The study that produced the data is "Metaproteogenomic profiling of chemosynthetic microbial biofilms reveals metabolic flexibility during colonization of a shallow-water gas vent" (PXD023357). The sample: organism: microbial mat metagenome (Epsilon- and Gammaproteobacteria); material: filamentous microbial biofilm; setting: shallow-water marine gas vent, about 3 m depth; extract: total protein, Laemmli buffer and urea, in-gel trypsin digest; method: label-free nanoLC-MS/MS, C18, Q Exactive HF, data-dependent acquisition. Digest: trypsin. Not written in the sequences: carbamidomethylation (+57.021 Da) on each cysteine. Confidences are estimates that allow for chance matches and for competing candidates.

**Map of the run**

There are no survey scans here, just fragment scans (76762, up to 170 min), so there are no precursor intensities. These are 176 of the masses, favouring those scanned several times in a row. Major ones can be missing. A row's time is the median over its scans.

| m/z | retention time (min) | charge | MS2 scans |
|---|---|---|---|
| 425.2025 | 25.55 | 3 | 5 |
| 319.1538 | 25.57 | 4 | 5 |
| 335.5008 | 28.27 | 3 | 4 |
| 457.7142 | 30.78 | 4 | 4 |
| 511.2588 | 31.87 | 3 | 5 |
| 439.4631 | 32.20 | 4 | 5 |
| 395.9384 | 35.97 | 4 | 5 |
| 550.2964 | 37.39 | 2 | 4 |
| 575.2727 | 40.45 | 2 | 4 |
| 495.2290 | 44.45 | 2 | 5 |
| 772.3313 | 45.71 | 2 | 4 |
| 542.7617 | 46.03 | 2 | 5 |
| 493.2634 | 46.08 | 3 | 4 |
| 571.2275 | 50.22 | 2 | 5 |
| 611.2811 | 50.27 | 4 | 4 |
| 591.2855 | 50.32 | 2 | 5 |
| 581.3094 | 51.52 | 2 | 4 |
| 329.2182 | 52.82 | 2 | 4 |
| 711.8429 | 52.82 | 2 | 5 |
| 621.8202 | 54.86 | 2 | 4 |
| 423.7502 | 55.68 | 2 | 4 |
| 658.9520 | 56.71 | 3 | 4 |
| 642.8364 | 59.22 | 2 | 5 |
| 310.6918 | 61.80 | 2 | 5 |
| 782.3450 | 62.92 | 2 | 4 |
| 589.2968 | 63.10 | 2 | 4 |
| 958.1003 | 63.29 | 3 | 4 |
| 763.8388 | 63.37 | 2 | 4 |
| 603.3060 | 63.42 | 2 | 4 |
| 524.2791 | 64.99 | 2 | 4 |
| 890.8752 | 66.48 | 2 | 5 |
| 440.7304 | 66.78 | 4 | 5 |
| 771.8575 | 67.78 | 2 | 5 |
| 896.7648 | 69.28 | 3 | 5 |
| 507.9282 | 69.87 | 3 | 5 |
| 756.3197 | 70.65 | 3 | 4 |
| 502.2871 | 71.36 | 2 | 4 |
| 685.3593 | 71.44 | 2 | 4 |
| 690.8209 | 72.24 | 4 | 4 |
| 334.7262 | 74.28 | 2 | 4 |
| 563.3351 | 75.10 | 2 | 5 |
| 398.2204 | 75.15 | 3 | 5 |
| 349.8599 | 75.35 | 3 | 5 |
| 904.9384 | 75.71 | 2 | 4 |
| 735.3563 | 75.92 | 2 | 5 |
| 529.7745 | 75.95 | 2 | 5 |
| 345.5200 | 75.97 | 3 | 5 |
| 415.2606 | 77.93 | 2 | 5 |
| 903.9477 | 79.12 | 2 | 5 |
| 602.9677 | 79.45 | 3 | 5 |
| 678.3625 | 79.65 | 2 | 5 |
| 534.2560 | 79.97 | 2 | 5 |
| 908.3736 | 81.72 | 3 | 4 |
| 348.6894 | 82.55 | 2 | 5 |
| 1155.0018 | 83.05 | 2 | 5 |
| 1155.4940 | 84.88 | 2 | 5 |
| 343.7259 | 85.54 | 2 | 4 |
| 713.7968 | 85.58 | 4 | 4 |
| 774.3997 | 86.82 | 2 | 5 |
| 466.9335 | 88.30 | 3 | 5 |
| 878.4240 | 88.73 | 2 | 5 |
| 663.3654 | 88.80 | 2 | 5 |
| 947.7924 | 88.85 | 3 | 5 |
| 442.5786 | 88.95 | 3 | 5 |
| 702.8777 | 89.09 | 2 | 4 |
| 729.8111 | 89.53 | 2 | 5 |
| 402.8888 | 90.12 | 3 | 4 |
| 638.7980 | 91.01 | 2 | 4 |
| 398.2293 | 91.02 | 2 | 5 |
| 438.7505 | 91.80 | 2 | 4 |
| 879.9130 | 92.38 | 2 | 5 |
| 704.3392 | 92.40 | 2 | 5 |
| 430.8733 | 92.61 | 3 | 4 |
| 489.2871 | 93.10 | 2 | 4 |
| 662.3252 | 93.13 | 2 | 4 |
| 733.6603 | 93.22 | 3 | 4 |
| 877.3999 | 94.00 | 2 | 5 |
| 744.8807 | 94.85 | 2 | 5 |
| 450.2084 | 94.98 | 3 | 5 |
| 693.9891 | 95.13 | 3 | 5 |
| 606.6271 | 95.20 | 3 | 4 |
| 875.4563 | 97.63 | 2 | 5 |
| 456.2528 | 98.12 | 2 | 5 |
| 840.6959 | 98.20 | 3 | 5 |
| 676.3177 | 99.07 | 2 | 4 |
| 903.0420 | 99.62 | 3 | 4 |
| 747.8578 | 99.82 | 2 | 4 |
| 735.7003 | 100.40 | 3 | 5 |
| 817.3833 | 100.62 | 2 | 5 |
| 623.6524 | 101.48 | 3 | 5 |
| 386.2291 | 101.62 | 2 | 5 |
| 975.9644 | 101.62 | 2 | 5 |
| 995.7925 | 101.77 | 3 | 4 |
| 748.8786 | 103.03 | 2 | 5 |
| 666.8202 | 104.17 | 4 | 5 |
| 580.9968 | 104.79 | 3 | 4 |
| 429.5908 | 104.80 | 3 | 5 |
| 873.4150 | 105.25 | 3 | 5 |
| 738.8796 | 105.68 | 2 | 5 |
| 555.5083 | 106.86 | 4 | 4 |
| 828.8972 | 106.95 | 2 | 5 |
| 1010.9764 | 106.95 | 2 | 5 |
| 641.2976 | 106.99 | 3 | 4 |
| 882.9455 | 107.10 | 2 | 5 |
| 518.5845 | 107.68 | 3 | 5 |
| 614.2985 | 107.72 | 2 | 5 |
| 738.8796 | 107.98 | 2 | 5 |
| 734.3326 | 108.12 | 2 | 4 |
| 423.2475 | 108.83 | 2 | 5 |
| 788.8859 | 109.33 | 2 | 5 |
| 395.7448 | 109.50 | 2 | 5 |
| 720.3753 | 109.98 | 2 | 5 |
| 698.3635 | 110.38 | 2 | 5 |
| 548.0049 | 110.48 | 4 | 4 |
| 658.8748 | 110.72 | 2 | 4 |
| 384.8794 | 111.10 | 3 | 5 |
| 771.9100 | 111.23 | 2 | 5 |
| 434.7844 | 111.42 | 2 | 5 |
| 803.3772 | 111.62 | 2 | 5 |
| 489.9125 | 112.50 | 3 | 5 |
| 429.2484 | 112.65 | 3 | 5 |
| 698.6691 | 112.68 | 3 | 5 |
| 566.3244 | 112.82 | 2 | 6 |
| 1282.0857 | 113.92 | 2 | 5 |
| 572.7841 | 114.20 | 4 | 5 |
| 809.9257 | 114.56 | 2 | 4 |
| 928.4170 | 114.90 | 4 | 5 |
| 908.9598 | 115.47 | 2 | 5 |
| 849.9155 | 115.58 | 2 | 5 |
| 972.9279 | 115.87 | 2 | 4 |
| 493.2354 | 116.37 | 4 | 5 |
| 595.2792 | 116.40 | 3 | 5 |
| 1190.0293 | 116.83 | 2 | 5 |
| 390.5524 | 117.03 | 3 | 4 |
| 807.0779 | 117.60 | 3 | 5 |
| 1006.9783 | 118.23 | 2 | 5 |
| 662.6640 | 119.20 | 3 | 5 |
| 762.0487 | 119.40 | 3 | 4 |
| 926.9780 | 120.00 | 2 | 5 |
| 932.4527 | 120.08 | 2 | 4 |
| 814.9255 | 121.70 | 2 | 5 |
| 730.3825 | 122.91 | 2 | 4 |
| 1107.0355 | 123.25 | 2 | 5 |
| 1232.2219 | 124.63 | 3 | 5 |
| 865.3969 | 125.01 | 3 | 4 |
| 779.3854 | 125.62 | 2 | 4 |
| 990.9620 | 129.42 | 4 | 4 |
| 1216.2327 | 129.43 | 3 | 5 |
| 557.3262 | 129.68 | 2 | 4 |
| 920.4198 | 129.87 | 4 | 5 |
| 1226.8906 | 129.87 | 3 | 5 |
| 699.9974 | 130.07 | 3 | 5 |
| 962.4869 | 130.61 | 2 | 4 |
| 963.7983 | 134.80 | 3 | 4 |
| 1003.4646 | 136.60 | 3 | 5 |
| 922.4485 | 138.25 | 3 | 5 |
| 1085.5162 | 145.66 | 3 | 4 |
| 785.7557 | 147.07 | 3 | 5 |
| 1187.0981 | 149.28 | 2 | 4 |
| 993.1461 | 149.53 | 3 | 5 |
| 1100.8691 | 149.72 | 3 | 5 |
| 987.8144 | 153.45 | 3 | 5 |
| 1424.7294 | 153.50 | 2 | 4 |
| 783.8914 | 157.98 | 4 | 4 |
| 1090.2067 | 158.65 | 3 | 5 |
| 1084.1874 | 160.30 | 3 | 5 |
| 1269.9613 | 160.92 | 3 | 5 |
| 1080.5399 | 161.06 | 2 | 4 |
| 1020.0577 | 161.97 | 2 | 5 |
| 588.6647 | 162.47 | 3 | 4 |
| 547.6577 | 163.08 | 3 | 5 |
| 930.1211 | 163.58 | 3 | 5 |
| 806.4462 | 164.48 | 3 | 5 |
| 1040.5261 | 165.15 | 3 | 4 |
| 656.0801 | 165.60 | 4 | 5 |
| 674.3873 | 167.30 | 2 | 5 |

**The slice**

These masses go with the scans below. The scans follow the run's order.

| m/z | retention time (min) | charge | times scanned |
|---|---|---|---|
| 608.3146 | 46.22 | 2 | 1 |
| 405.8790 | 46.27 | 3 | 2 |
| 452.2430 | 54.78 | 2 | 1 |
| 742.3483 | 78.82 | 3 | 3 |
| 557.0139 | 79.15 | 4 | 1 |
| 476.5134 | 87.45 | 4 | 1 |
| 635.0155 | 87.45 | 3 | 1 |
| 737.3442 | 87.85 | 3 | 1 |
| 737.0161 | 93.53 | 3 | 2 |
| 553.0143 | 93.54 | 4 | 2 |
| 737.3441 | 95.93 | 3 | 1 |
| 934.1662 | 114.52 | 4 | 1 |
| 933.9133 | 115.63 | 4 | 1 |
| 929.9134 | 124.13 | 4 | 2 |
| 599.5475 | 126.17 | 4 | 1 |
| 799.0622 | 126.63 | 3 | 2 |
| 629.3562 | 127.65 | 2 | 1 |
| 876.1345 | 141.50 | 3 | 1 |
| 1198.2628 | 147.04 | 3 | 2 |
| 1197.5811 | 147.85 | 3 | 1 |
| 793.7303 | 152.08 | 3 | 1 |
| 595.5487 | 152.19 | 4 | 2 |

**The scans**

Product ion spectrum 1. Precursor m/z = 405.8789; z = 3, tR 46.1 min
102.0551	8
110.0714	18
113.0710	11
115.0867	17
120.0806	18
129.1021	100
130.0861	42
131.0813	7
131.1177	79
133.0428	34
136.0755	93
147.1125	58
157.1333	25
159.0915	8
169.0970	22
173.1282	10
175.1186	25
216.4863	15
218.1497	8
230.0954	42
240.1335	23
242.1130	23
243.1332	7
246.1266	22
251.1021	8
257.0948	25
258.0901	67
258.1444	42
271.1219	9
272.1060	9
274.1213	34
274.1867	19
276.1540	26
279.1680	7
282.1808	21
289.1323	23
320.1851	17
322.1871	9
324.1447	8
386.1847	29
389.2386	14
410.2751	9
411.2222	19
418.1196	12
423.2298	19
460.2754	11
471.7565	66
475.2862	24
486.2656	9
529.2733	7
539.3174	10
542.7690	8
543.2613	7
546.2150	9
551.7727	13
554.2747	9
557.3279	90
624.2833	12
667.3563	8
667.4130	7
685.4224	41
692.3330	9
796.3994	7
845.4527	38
Sequence: ICPCKPAIEK 0.99
Fragment ions: {"129.10": "y1-H2O", "557.33": "y5", "471.76": "y8++", "147.11": "y1", "258.14": "y2-H2O", "130.09": "y1-NH3", "685.42": "y6", "845.45": "y7", "274.12": "b2", "133.04": "immonium C(cam)", "386.18": "int PCK", "276.15": "y2", "246.13": "a2", "282.18": "int PAI", "411.22": "int PAIE", "423.23": "y7++", "389.24": "y3", "551.77": "y9++", "418.12": "int CPC", "460.28": "y4", "539.32": "y5-H2O", "554.27": "int PCKPA", "546.22": "int CPCK", "410.28": "int KPAI", "667.36": "int PCKPAI", "102.06": "immonium E", "542.77": "y9-H2O++", "543.26": "y9-NH3++", "279.17": "y5++", "667.41": "y6-H2O"}

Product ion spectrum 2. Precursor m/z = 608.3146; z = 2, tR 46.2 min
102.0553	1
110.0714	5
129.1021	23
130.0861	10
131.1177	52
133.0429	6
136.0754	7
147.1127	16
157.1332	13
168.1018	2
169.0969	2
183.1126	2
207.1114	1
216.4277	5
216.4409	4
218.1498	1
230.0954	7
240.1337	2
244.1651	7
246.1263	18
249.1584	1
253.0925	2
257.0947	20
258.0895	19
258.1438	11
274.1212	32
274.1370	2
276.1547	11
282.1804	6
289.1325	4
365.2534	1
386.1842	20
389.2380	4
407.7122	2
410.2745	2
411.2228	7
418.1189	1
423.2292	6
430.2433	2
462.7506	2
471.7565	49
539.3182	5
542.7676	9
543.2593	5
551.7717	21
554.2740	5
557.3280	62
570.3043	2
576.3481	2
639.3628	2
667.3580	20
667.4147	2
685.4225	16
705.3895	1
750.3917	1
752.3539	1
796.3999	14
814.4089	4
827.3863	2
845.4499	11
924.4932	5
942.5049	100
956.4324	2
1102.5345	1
Same neutral mass as scan 1, in a different charge state and at about the same time. Recurring here: scan 1's y2, y3, y5, y6, y7, y7++, y8++ and y9++.
Sequence: ICPCKPAIEK 0.99
Fragment ions: {"942.50": "y8", "557.33": "y5", "471.76": "y8++", "274.12": "b2", "129.10": "y1-H2O", "551.77": "y9++", "667.36": "int PCKPAI", "386.18": "int PCK", "258.09": "int CP", "246.13": "a2", "147.11": "y1", "685.42": "y6", "258.14": "y2-H2O", "845.45": "y7", "276.15": "y2", "130.09": "y1-NH3", "542.77": "y9-H2O++", "411.22": "int PAIE", "230.10": "int CP-CO", "423.23": "y7++", "282.18": "int PAI", "133.04": "immonium C(cam)", "924.49": "y8-H2O", "543.26": "y9-NH3++", "539.32": "y5-H2O", "554.27": "int PCKPA", "289.13": "int CK", "389.24": "y3", "169.10": "int PA", "462.75": "y8-H2O++", "410.27": "int KPAI", "667.41": "y6-H2O", "827.39": "b7", "1102.53": "y9", "418.12": "int CPC", "102.06": "immonium E"}

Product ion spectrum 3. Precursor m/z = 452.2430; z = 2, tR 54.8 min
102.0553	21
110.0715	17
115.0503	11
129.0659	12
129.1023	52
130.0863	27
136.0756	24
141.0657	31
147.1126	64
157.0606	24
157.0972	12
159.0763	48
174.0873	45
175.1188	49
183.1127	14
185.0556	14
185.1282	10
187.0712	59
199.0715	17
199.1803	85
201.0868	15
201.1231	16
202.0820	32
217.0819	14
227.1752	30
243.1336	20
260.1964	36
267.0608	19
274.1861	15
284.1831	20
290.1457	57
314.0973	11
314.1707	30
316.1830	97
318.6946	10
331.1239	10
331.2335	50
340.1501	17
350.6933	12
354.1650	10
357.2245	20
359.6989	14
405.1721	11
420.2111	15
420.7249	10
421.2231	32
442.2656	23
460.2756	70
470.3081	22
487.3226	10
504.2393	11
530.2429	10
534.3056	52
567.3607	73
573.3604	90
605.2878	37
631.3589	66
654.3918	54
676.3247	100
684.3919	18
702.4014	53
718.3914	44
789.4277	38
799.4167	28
Sequence: NSEIEALK 0.98
Fragment ions: {"573.36": "y5", "460.28": "y4", "147.11": "y1", "702.40": "y6", "129.10": "y1-H2O", "331.23": "y3", "174.09": "a2", "789.43": "y7", "260.20": "y2", "202.08": "b2", "314.17": "int IEA", "130.09": "y1-NH3", "442.27": "y4-H2O", "102.06": "immonium E", "684.39": "y6-H2O", "185.06": "b2-NH3", "314.10": "b3-NH3", "331.12": "b3"}

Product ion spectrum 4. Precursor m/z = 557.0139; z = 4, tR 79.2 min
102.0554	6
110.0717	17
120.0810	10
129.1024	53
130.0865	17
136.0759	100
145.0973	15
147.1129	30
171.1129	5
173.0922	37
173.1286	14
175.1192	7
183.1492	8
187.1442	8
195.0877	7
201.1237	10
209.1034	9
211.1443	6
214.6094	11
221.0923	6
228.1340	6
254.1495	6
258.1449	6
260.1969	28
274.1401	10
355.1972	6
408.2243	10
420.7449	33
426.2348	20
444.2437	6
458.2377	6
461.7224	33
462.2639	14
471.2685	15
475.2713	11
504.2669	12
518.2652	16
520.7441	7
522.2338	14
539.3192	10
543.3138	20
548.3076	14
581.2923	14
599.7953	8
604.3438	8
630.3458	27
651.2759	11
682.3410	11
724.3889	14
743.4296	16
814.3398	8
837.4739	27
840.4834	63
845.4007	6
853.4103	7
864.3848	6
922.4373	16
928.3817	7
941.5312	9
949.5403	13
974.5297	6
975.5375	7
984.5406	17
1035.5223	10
Sequence: AHKGDQIGDIYVNYENNM(+15.99)K 0.99
Fragment ions: {"136.08": "immonium Y", "129.10": "y1-H2O", "461.72": "b9++", "147.11": "y1", "110.07": "immonium H", "130.09": "y1-NH3", "922.44": "b9", "518.27": "b10++", "522.23": "y4", "651.28": "y5", "1035.52": "b10", "209.10": "b2", "599.80": "b11++", "814.34": "y6", "928.38": "y7", "458.24": "y4-CH4SO", "864.38": "y7-CH4SO", "102.06": "immonium E"}

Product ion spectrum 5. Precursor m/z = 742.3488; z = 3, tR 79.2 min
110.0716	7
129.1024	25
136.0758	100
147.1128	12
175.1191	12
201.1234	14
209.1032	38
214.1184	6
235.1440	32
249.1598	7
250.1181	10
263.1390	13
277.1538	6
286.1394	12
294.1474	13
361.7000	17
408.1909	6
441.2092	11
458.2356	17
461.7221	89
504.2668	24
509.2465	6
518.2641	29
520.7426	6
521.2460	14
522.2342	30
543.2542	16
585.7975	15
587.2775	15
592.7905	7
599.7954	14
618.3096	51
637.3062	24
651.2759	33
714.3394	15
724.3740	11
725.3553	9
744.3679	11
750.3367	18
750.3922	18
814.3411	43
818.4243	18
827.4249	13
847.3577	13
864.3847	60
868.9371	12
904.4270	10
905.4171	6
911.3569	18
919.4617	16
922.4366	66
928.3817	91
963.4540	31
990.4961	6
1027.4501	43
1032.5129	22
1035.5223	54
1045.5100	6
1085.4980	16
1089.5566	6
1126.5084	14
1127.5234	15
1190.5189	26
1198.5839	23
Same neutral mass as scan 4, in a different charge state and at about the same time. The peaks in common include that scan's b10, b10++, b11++, y1, y4, y5, y6 and y7.
Sequence: AHKGDQIGDIYVNYENNM(+15.99)K 0.99
Fragment ions: {"136.08": "immonium Y", "928.38": "y7", "461.72": "b9++", "922.44": "b9", "864.38": "y7-CH4SO", "1035.52": "b10", "814.34": "y6", "1027.45": "y8", "209.10": "b2", "651.28": "y5", "235.14": "int YV-CO", "963.45": "y8-CH4SO", "522.23": "y4", "518.26": "b10++", "1190.52": "y9", "129.10": "y1-H2O", "637.31": "b6", "1198.58": "b11", "750.34": "y6-CH4SO", "911.36": "y7-NH3", "750.39": "b7", "458.24": "y4-CH4SO", "587.28": "y5-CH4SO", "599.80": "b11++", "1126.51": "y9-CH4SO", "263.14": "int YV", "294.15": "y2", "286.14": "int IGD", "147.11": "y1", "904.43": "b9-H2O", "110.07": "immonium H", "249.16": "int IY-CO", "509.25": "b5", "277.15": "int IY", "408.19": "y3", "214.12": "int VN", "905.42": "b9-NH3"}

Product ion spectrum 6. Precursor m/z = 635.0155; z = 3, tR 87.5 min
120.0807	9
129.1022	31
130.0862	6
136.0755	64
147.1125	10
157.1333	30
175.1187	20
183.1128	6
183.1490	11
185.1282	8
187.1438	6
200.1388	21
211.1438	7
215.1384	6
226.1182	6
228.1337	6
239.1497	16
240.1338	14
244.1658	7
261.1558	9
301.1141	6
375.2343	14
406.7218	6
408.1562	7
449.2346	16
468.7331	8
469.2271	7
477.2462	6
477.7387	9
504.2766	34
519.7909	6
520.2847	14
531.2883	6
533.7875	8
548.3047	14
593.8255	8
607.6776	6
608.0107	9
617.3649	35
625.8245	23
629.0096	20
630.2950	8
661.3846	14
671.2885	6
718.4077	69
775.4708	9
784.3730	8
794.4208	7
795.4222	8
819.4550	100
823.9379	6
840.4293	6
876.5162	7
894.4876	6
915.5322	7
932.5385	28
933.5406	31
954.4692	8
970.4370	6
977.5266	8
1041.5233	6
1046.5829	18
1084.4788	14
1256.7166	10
Sequence: QKM(+15.99)DKPLNITTIETVR 0.99
Fragment ions: {"819.46": "y7", "718.41": "y6", "617.36": "y5", "504.28": "y4", "933.54": "y8 M+1", "932.54": "y8", "200.14": "int LN-CO", "175.12": "y1", "629.01": "p-H2O+++", "1046.58": "y9", "239.15": "b2-H2O", "375.23": "y3", "240.13": "b2-NH3", "183.15": "int PL-CO", "1256.72": "y11", "477.74": "b8-NH3++", "120.08": "b2-H2O++", "954.47": "b8-NH3", "630.30": "b5-NH3", "533.79": "b9-H2O++", "211.14": "int PL", "823.94": "y14++", "477.25": "b8-H2O++", "228.13": "int LN", "187.14": "int IT-CO", "215.14": "int IT", "840.43": "b7-NH3"}

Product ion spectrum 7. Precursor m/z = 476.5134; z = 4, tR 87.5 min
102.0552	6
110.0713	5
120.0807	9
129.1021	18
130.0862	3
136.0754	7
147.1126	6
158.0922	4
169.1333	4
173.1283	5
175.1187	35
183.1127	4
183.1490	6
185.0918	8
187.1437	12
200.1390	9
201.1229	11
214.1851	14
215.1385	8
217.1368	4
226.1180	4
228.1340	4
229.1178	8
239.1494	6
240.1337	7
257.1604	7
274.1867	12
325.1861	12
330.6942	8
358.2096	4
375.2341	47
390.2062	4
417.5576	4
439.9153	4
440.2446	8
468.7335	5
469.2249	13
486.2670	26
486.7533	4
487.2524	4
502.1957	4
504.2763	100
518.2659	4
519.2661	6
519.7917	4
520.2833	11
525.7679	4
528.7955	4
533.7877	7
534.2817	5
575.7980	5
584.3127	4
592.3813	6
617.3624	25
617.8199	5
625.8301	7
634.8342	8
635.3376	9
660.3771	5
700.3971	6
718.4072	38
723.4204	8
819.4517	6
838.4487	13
The same neutral mass as scan 6, at another charge and at about the same time. The peaks in common include scan 6's y1, y3, y4, y5, y6 and y7.
Sequence: QKM(+15.99)DKPLNITTIETVR 0.99
Fragment ions: {"504.28": "y4", "375.23": "y3", "718.41": "y6", "175.12": "y1", "486.27": "y4-H2O", "617.36": "y5", "325.19": "int PLN", "274.19": "y2", "187.14": "int IT-CO", "201.12": "int TV", "120.08": "b2-H2O++", "200.14": "int LN-CO", "635.34": "b11-H2O++ M+1", "215.14": "int IT", "634.83": "b11-H2O++", "240.13": "b2-NH3", "257.16": "b2", "533.79": "b9-H2O++", "239.15": "b2-H2O", "102.06": "immonium E", "819.45": "y7", "534.28": "b9-NH3++", "173.13": "int TV-CO", "487.25": "y4-NH3", "502.20": "b4-NH3", "158.09": "y1-NH3", "228.13": "int LN", "358.21": "y3-NH3", "183.11": "int TV-H2O", "584.31": "b10-H2O++"}

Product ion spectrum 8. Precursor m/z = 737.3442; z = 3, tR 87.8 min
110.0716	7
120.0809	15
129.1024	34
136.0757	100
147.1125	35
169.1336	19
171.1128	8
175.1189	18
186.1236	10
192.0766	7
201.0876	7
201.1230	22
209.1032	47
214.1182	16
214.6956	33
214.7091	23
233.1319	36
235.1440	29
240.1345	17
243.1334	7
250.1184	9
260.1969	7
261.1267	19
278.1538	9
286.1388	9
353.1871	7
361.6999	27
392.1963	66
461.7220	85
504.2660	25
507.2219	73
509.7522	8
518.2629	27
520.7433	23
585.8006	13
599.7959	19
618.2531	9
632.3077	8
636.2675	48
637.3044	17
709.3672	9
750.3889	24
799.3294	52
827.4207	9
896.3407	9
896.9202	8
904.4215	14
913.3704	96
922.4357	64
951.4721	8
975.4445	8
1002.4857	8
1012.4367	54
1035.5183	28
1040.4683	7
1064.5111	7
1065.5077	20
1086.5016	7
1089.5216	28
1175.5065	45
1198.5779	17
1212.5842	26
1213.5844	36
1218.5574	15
Relative to scan 5, the neutral mass is about 15.01 Da lighter. Recurring here: that scan's b7, b9, b9++, b10, b10++, b11, b11++ and y1. Shifted by that mass: scan 5's y4 to 507.22, y5 to 636.27, y6 to 799.33, y7 to 913.37, y8 to 1012.44.
Sequence: AHKGDQIGDIYVNYEN(+0.98)NMK 0.95
Fragment ions: {"136.08": "immonium Y", "913.37": "y7", "461.72": "b9++", "507.22": "y4", "392.20": "y3", "922.44": "b9", "1012.44": "y8", "799.33": "y6", "636.27": "y5", "209.10": "b2", "1175.51": "y9", "147.11": "y1", "129.10": "y1-H2O", "1035.52": "b10", "518.26": "b10++", "750.39": "b7", "261.13": "y2-NH3", "599.80": "b11++", "1198.58": "b11", "637.30": "b6", "214.12": "int VN", "904.42": "b9-H2O", "186.12": "int KG", "278.15": "y2", "896.34": "y7-NH3", "286.14": "int IGD", "618.25": "y5-H2O", "171.11": "int IG", "509.75": "b10-NH3++", "110.07": "immonium H"}

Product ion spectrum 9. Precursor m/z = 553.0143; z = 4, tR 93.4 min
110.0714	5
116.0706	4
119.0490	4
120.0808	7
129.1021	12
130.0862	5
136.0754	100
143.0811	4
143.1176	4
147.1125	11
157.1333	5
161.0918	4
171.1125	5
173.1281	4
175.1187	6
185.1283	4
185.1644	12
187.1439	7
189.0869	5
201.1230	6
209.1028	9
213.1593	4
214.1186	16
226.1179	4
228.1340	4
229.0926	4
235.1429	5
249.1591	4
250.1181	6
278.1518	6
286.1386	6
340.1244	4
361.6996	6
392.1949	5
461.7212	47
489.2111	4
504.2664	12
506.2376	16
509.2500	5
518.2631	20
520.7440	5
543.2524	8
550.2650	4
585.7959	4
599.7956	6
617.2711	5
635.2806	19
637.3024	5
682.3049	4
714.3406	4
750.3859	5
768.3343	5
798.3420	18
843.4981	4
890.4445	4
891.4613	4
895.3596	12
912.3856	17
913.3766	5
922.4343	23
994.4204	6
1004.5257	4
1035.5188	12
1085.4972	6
Relative to scan 8, this peptide measures about 0.98 Da lighter. The peaks in common include that scan's b9, b9++, b10, b10++, b11++, y1, y2 and y3. Shifted by that mass: that scan's y4 to 506.24, y5 to 635.28, y6 to 798.34, y7 to 912.39.
Sequence: AHKGDQIGDIYVNYENNMK 0.99
Fragment ions: {"136.08": "immonium Y", "461.72": "b9++", "922.43": "b9", "518.26": "b10++", "635.28": "y5", "798.34": "y6", "912.39": "y7", "214.12": "int VN", "506.24": "y4", "129.10": "y1-H2O", "1035.52": "b10", "895.36": "y7-NH3", "147.11": "y1", "209.10": "b2", "286.14": "int IGD", "994.42": "y8-NH3", "278.15": "y2", "599.80": "b11++", "392.19": "y3", "637.30": "b6", "750.39": "b7", "110.07": "immonium H", "130.09": "y1-NH3", "509.25": "b5", "617.27": "y5-H2O", "171.11": "int IG", "229.09": "int NN", "489.21": "y4-NH3", "143.12": "int IG-CO"}

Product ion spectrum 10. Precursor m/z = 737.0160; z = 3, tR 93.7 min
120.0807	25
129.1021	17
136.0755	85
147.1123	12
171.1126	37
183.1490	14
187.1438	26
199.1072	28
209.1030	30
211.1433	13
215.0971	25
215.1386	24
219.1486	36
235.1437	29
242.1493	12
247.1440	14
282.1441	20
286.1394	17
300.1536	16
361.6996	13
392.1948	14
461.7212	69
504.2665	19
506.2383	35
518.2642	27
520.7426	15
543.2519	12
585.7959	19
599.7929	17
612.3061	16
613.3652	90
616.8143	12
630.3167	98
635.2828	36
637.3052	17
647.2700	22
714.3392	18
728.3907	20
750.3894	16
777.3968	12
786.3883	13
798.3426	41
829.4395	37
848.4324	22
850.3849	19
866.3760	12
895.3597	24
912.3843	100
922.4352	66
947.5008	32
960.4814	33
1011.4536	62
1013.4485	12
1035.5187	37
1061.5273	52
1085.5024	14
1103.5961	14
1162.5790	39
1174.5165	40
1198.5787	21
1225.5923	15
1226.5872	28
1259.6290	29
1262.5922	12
Same neutral mass as scan 9, at another charge and at about the same time. The peaks in common include that scan's b10++, b11++, y1, y3, y4, y5, y6 and y7.
Sequence: AHKGDQIGDIYVNYENNMK 0.99
Fragment ions: {"912.38": "y7", "136.08": "immonium Y", "461.72": "b9++", "922.44": "b9", "1011.45": "y8", "798.34": "y6", "1174.52": "y9", "171.11": "int IG", "1035.52": "b10", "635.28": "y5", "506.24": "y4", "209.10": "b2", "518.26": "b10++", "895.36": "y7-NH3", "1198.58": "b11", "599.79": "b11++", "129.10": "y1-H2O", "637.31": "b6", "286.14": "int IGD", "750.39": "b7", "392.19": "y3", "147.11": "y1", "242.15": "int QI"}

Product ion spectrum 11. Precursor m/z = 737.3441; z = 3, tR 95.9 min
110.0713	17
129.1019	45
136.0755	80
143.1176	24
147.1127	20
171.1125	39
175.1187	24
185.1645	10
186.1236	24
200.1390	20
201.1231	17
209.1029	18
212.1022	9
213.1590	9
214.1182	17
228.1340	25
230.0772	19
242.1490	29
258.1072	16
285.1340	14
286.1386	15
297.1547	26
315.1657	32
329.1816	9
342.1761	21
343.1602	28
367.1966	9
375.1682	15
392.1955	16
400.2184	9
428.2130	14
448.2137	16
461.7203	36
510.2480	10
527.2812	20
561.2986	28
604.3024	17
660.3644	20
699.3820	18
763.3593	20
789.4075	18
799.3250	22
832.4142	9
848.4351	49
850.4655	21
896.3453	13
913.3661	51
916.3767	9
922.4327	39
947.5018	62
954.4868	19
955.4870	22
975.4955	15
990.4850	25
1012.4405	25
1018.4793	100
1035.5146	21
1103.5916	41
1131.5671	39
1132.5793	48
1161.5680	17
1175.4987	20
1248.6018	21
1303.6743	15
The same precursor as scan 8, but 8 min later. The peaks in common include that scan's b9++, b10, y1, y3, y6, y7, y8 and y9.
Sequence: AHKGDQIGDIYVNYEN(+0.98)NMK 0.90
Fragment ions: {"1018.48": "b10-NH3", "136.08": "immonium Y", "913.37": "y7", "129.10": "y1-H2O", "922.43": "b9", "461.72": "b9++", "1012.44": "y8", "799.33": "y6", "1035.51": "b10", "1175.50": "y9", "147.11": "y1", "209.10": "b2", "789.41": "b8-H2O", "110.07": "immonium H", "392.20": "y3", "286.14": "int IGD", "375.17": "y3-NH3", "896.35": "y7-NH3"}

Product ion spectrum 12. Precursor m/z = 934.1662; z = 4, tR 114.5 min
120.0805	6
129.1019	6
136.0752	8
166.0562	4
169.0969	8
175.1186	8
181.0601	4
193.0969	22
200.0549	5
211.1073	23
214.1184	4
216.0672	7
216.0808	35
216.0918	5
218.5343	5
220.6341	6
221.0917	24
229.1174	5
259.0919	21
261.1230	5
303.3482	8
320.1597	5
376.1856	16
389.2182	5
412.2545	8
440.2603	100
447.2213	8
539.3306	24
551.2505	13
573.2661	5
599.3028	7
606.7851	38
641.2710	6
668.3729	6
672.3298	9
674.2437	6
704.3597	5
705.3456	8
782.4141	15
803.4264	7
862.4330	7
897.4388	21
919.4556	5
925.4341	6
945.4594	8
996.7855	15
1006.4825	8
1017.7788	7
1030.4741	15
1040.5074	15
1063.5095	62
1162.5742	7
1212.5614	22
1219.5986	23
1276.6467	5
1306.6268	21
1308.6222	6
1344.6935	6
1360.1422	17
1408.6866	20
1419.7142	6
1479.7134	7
Sequence: GYVDMMSDELAFTECDPYKAPVPAM(+15.99)DNEVPPAR picked at isotope +2 0.85 or none of these 0.15
Fragment ions: {"440.26": "y4", "606.79": "y11++", "539.33": "y5", "221.09": "b2", "211.11": "int EV-H2O", "1212.56": "y11", "193.10": "a2", "897.44": "y8", "1408.69": "y13", "782.41": "y7", "136.08": "immonium Y", "175.12": "y1", "169.10": "int AP", "1479.71": "y14", "220.63": "y4++", "668.37": "y6", "120.08": "immonium F", "674.24": "int PAM(+15.99)DNE", "1344.69": "y13-CH4SO", "320.16": "b3", "229.12": "int EV", "389.22": "int PYK", "261.12": "int PY"}

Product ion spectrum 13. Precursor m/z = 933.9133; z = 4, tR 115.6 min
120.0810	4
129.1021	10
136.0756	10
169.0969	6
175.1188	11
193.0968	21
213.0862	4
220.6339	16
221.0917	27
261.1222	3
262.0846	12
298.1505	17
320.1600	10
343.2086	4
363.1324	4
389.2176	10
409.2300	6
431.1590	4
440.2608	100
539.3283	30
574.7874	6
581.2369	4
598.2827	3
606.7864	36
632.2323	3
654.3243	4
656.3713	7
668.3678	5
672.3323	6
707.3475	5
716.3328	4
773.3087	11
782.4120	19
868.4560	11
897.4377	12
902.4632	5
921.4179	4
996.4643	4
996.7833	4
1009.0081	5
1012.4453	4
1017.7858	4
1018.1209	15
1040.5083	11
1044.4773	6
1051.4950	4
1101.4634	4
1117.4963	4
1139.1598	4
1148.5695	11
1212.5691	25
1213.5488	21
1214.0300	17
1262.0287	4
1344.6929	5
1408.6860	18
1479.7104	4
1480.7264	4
Sequence: GYVDMMSDELAFTECDPYKAPVPAM(+15.99)DNEVPPAR picked at isotope +1 0.90
Fragment ions: {"440.26": "y4", "606.79": "y11++", "539.33": "y5", "221.09": "b2", "1212.57": "y11", "193.10": "a2", "782.41": "y7", "1408.69": "y13", "220.63": "y4++", "897.44": "y8", "1148.57": "y11-CH4SO", "175.12": "y1", "389.22": "int PYK", "136.08": "immonium Y", "320.16": "b3", "656.37": "int PYKAPV", "574.79": "y11-CH4SO++", "169.10": "int AP", "1044.48": "y9", "1344.69": "y13-CH4SO", "668.37": "y6", "120.08": "immonium F", "1480.73": "y14 M+1", "213.09": "int DP", "1479.71": "y14", "343.21": "y3", "431.16": "int PAM(+15.99)D", "261.12": "int PY"}

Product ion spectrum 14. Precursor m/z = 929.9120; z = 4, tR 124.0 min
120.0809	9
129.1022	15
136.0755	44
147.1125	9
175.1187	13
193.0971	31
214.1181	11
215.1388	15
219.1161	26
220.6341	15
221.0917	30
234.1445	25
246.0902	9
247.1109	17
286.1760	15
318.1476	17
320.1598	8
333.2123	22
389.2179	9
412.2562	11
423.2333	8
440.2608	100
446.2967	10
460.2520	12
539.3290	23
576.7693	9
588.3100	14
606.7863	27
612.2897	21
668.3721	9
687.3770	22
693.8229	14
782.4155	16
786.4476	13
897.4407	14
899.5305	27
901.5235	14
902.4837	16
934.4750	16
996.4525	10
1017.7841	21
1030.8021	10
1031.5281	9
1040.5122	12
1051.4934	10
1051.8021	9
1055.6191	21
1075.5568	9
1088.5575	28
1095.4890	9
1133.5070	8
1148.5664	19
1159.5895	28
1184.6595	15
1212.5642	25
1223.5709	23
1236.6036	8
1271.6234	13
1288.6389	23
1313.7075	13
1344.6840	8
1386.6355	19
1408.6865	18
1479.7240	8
Sequence: GYVDMMSDELAFTECDPYKAPVPAMDNEVPPAR picked at isotope +1 0.90
Fragment ions: {"440.26": "y4", "136.08": "immonium Y", "193.10": "a2", "221.09": "b2", "539.33": "y5", "782.42": "y7", "220.63": "y4++", "897.44": "y8", "175.12": "y1", "460.25": "int PYKA", "668.37": "y6", "389.22": "int PYK", "120.08": "immonium F", "320.16": "b3", "423.23": "y4-NH3"}

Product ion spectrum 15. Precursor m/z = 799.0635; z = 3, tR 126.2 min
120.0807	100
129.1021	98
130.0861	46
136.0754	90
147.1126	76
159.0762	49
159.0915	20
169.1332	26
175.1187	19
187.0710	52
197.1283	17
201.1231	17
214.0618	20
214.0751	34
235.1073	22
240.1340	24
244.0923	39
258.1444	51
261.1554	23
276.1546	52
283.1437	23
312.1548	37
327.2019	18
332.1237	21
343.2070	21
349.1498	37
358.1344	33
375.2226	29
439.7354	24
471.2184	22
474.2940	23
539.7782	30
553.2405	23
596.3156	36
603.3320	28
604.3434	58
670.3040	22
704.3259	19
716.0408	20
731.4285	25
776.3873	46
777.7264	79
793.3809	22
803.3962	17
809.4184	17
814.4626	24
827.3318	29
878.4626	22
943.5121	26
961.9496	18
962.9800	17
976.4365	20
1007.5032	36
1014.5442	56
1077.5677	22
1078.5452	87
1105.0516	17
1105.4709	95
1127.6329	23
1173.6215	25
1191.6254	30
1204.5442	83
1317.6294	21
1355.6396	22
Sequence: DAGNLDKFDEVIAEM(+15.99)KEVVEK 0.99
Fragment ions: {"120.08": "immonium F", "129.10": "y1-H2O", "1105.47": "b10", "1078.55": "y9", "1204.54": "b11", "777.73": "p-CH4SO+++", "147.11": "y1", "1014.54": "y9-CH4SO", "187.07": "b2", "276.15": "y2", "258.14": "y2-H2O", "159.08": "a2", "130.09": "y1-NH3", "244.09": "b3", "1007.50": "y8", "596.32": "y10++", "358.13": "b4", "539.78": "y9++", "1191.63": "y10", "375.22": "y3", "603.33": "y5", "943.51": "y8-CH4SO", "1173.62": "y10-H2O", "731.43": "y6", "814.46": "y7-CH4SO", "439.74": "y7++", "1127.63": "y10-CH4SO", "474.29": "y4", "553.24": "b10++", "793.38": "p-NH3+++", "878.46": "y7", "471.22": "b5", "1317.63": "b12", "976.44": "b9", "962.98": "y16++", "1105.05": "y19++"}

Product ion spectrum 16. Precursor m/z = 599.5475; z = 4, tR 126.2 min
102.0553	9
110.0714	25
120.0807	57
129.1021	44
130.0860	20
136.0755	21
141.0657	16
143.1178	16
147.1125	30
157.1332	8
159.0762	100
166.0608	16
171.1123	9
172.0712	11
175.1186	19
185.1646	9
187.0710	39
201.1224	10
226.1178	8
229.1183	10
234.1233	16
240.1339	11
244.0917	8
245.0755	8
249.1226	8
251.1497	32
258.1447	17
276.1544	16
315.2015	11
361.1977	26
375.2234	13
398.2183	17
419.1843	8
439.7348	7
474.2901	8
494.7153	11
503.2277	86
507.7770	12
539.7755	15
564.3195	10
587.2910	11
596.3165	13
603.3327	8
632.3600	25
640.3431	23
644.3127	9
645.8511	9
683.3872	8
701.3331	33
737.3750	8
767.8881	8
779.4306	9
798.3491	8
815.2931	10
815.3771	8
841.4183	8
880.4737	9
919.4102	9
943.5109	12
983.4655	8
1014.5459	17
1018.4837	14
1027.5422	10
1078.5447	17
Same neutral mass as scan 15, at another charge and at about the same time. Shared peaks include scan 15's y2, y3, y4, y5, y7++, y9, y9++ and y10++.
Sequence: DAGNLDKFDEVIAEM(+15.99)KEVVEK 0.99
Fragment ions: {"159.08": "a2", "120.08": "immonium F", "129.10": "y1-H2O", "187.07": "b2", "147.11": "y1", "130.09": "y1-NH3", "258.14": "y2-H2O", "1014.55": "y9-CH4SO", "1078.54": "y9", "276.15": "y2", "539.78": "y9++", "375.22": "y3", "596.32": "y10++", "507.78": "y9-CH4SO++", "943.51": "y8-CH4SO", "564.32": "y10-CH4SO++", "102.06": "immonium E", "645.85": "y11++", "244.09": "b3", "474.29": "y4", "767.89": "y13++", "841.42": "y14++", "603.33": "y5", "439.73": "y7++"}

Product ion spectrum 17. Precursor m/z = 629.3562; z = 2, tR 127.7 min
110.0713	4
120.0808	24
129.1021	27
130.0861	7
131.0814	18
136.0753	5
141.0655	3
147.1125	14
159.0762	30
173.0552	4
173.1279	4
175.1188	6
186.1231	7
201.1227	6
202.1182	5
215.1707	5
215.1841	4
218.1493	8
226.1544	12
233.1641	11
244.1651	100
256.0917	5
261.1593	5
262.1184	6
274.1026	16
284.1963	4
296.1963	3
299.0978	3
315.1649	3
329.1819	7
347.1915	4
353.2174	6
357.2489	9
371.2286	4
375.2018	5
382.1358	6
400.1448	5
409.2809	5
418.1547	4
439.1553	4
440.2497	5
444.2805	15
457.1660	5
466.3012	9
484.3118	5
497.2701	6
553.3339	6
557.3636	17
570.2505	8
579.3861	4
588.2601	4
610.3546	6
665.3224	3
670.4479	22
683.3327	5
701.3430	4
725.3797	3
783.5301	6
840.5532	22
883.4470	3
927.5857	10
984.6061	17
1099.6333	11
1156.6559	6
Sequence: TGDGSGLLLSIPK 0.99
Fragment ions: {"244.17": "y2", "159.08": "b2", "129.10": "y1-H2O", "670.45": "y6", "840.55": "y8", "131.08": "a2", "984.61": "y10", "557.36": "y5", "274.10": "b3", "444.28": "y4", "147.11": "y1", "226.15": "y2-H2O", "1099.63": "y11", "927.59": "y9", "357.25": "y3", "570.25": "b7-H2O", "130.09": "y1-NH3", "201.12": "int LS", "1156.66": "y12", "783.53": "y7", "256.09": "b3-H2O", "683.33": "b8-H2O", "457.17": "b6-H2O", "400.14": "b5-H2O", "701.34": "b8", "173.13": "int LS-CO", "588.26": "b7", "173.06": "int GD", "371.23": "int SGLL", "284.20": "int GLL", "418.15": "b5", "141.07": "b2-H2O", "315.16": "int GSGL", "883.45": "b10-H2O"}

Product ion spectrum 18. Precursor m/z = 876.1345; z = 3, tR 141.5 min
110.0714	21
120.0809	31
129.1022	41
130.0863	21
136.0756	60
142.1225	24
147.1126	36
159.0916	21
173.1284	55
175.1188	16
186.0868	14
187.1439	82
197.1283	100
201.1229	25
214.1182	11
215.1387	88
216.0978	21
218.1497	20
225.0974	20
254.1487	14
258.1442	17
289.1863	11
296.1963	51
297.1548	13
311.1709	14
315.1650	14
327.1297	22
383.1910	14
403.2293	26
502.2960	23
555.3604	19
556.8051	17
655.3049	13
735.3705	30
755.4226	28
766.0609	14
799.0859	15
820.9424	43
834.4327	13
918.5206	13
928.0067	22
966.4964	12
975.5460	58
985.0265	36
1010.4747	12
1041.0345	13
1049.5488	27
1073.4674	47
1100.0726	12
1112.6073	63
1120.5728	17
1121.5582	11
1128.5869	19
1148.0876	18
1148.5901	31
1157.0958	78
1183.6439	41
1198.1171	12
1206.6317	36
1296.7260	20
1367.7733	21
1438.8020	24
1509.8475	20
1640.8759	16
Sequence: ITVGGTENTLMAAALAHGTTTIVNAAK 0.99
Fragment ions: {"197.13": "b2-H2O", "215.14": "b2", "187.14": "a2", "1157.10": "y24++", "1112.61": "y11", "975.55": "y10", "296.20": "b3-H2O", "820.94": "y17++", "1183.64": "y12", "129.10": "y1-H2O", "1206.63": "y25++", "985.03": "y20++", "147.11": "y1", "1148.59": "y24-NH3++", "755.42": "y16++", "1049.55": "y21++", "403.23": "y4", "201.12": "y2-NH3", "1438.80": "y15", "502.30": "y5", "928.01": "y19++", "130.09": "y1-NH3", "110.07": "immonium H", "216.10": "int NT", "1367.77": "y14", "218.15": "y2", "1296.73": "y13", "1509.85": "y16", "1128.59": "y23++", "1148.09": "y24-H2O++", "258.14": "int TVG", "556.81": "y11++", "1640.88": "y17", "315.17": "int TVGG", "186.09": "int NA", "1041.03": "y21-NH3++", "918.52": "y9", "1100.07": "y22++", "1198.12": "y25-NH3++", "289.19": "y3", "214.12": "int VN"}

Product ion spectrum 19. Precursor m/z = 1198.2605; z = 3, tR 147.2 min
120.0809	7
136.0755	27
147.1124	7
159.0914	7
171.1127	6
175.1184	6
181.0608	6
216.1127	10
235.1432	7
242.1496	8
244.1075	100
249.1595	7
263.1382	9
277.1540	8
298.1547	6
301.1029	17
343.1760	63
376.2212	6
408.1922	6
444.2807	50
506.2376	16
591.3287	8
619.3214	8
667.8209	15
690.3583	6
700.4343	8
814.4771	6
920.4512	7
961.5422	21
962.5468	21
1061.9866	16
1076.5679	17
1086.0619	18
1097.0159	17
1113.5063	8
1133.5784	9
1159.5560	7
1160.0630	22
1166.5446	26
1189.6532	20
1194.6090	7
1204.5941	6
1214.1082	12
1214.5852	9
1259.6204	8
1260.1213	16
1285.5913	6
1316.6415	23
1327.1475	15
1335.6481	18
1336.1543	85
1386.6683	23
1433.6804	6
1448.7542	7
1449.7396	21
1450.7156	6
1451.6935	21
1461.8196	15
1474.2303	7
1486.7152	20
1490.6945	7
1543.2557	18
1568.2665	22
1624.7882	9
Sequence: GWVYLEATPFYAESGGQ(+0.98)TGDTGILDFNGAKPTVK picked at isotope +2 0.85 or none of these 0.15
Fragment ions: {"244.11": "b2", "1336.15": "y26++", "343.18": "b3", "444.28": "y4", "136.08": "immonium Y", "1386.67": "y27++", "962.55": "y9 M+1", "961.54": "y9", "1189.65": "y11", "1486.72": "y29++", "1543.26": "y30++", "1076.57": "y10", "506.24": "b4", "1327.15": "y26-H2O++", "216.11": "a2", "263.14": "int VY", "1624.79": "y31++", "700.43": "y7", "277.15": "int YL", "619.32": "b5", "591.33": "a5", "147.11": "y1", "235.14": "int VY-CO", "249.16": "int YL-CO", "159.09": "immonium W", "120.08": "immonium F", "920.45": "b8", "171.11": "int GI", "376.22": "int VYL", "814.48": "y8", "408.19": "int PFY"}

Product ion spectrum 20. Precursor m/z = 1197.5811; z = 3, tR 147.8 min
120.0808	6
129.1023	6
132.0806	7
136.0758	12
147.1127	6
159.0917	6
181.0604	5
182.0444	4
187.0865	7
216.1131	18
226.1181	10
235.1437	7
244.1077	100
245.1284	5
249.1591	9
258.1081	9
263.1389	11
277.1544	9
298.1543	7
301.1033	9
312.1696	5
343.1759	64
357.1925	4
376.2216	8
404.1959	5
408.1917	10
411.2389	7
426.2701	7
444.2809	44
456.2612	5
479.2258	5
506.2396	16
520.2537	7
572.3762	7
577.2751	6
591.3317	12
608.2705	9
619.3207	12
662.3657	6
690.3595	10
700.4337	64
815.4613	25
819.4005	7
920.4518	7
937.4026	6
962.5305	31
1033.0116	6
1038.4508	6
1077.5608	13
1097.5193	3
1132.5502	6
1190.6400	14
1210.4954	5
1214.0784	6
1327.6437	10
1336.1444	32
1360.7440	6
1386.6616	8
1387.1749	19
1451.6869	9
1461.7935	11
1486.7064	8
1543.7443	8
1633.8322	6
Sequence: GWVYLEATPFYAESGGQTGDTGILDFN(+0.98)GAKPTVK 0.98
Fragment ions: {"244.11": "b2", "700.43": "y7", "343.18": "b3", "444.28": "y4", "1336.14": "y26++", "962.53": "y9", "815.46": "y8", "1387.17": "y27++ M+1", "216.11": "a2", "506.24": "b4", "1190.64": "y11", "1077.56": "y10", "136.08": "immonium Y", "619.32": "b5", "591.33": "a5", "1461.79": "y14", "263.14": "int VY", "1327.64": "b11", "408.19": "int PFY", "249.16": "int YL-CO", "608.27": "int PFYAE", "277.15": "int YL", "1386.66": "y27++", "376.22": "int VYL", "1486.71": "y29++", "572.38": "y5", "235.14": "int VY-CO", "920.45": "b8", "819.40": "b7", "426.27": "y4-H2O", "159.09": "immonium W", "129.10": "y1-H2O", "147.11": "y1", "1633.83": "y16", "1360.74": "y13", "120.08": "immonium F", "1132.55": "y23++", "1214.08": "y24++", "245.13": "int PF", "479.23": "int PFYA"}

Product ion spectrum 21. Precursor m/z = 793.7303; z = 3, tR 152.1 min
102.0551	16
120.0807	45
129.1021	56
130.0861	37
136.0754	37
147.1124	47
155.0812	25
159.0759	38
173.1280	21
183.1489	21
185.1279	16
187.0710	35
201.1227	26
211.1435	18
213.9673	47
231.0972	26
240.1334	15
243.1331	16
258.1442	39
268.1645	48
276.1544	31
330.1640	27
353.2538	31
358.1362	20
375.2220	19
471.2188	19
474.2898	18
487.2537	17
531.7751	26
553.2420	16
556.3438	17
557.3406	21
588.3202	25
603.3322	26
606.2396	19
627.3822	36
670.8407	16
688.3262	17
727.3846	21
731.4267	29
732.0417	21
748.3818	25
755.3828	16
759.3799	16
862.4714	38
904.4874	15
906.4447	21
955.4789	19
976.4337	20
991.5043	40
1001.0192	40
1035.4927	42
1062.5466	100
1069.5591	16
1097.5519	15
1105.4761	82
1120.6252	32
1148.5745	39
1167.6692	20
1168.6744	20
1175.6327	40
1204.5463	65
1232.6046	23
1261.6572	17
Against scan 16, this peptide measures about 15.99 Da lighter. Recurring here: that scan's b2, y1, y2, y3, y4 and y5. Shifted by that mass, divided by the ion's charge: scan 16's y9 to 1062.55, y9++ to 531.78, y10++ to 588.32.
Sequence: DAGNLDKFDEVIAEMKEVVEK 0.99
Fragment ions: {"1062.55": "y9", "1105.48": "b10", "1204.55": "b11", "129.10": "y1-H2O", "147.11": "y1", "120.08": "immonium F", "1175.63": "y10", "991.50": "y8", "258.14": "y2-H2O", "862.47": "y7", "159.08": "a2", "130.09": "y1-NH3", "187.07": "b2", "276.15": "y2", "731.43": "y6", "531.78": "y9++", "603.33": "y5", "588.32": "y10++", "976.43": "b9", "358.14": "b4", "471.22": "b5", "375.22": "y3", "474.29": "y4", "487.25": "y8-H2O++", "185.13": "int IA", "553.24": "b10++", "102.06": "immonium E", "755.38": "y20+++"}

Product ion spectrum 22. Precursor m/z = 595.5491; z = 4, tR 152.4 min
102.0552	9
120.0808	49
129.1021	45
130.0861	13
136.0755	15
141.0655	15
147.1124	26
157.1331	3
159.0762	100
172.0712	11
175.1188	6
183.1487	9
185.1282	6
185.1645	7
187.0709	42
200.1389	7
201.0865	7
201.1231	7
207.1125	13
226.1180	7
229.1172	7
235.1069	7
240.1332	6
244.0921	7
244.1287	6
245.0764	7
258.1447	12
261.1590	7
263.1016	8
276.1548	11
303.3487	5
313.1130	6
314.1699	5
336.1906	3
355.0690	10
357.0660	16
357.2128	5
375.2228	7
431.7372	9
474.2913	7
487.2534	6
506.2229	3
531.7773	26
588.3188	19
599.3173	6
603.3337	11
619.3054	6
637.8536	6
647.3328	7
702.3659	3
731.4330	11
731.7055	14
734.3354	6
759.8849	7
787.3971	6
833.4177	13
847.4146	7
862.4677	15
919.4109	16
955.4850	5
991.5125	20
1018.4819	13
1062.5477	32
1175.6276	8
The same neutral mass as scan 21, at another charge and at about the same time. The peaks in common include that scan's y5, y6, y7, y8, y9, y9++, y10 and y10++.
Sequence: DAGNLDKFDEVIAEMKEVVEK 0.99
Fragment ions: {"159.08": "a2", "120.08": "immonium F", "129.10": "y1-H2O", "187.07": "b2", "1062.55": "y9", "531.78": "y9++", "147.11": "y1", "991.51": "y8", "588.32": "y10++", "862.47": "y7", "731.71": "y19+++", "130.09": "y1-NH3", "833.42": "y14++", "258.14": "y2-H2O", "603.33": "y5", "172.07": "int GN", "731.43": "y6", "276.15": "y2", "102.06": "immonium E", "431.74": "y7++", "1175.63": "y10", "263.10": "int FD", "759.88": "y13++", "235.11": "int FD-CO", "375.22": "y3", "245.08": "int DE", "201.09": "int AE", "229.12": "int LD", "201.12": "int LD-CO", "244.09": "b3", "474.29": "y4", "487.25": "y8-H2O++", "244.13": "int DK", "185.13": "int IA", "637.85": "y11++", "314.17": "int IAE", "357.21": "y3-H2O", "506.22": "int DKFD", "157.13": "int IA-CO"}

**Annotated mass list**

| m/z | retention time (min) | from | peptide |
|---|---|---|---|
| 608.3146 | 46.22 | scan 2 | ICPCKPAIEK |
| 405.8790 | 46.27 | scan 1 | ICPCKPAIEK |
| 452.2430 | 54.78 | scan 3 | NSEIEALK |
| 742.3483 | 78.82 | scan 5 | AHKGDQIGDIYVNYENNM(+15.99)K |
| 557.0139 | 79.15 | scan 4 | AHKGDQIGDIYVNYENNM(+15.99)K |
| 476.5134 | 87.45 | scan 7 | QKM(+15.99)DKPLNITTIETVR |
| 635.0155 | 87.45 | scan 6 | QKM(+15.99)DKPLNITTIETVR |
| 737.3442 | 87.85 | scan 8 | AHKGDQIGDIYVNYEN(+0.98)NMK |
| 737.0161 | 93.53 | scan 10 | AHKGDQIGDIYVNYENNMK |
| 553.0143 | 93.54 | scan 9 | AHKGDQIGDIYVNYENNMK |
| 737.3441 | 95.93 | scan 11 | AHKGDQIGDIYVNYEN(+0.98)NMK |
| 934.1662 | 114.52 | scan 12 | GYVDMMSDELAFTECDPYKAPVPAM(+15.99)DNEVPPAR picked at isotope +2 |
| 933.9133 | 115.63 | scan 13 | GYVDMMSDELAFTECDPYKAPVPAM(+15.99)DNEVPPAR picked at isotope +1 |
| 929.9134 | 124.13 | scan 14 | GYVDMMSDELAFTECDPYKAPVPAMDNEVPPAR picked at isotope +1 |
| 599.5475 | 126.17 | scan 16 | DAGNLDKFDEVIAEM(+15.99)KEVVEK |
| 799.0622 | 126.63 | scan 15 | DAGNLDKFDEVIAEM(+15.99)KEVVEK |
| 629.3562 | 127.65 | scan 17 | TGDGSGLLLSIPK |
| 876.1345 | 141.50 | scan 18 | ITVGGTENTLMAAALAHGTTTIVNAAK |
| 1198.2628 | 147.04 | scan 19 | GWVYLEATPFYAESGGQ(+0.98)TGDTGILDFNGAKPTVK picked at isotope +2 |
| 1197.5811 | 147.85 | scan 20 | GWVYLEATPFYAESGGQTGDTGILDFN(+0.98)GAKPTVK |
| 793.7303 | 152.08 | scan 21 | DAGNLDKFDEVIAEMKEVVEK |
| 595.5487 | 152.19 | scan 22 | DAGNLDKFDEVIAEMKEVVEK |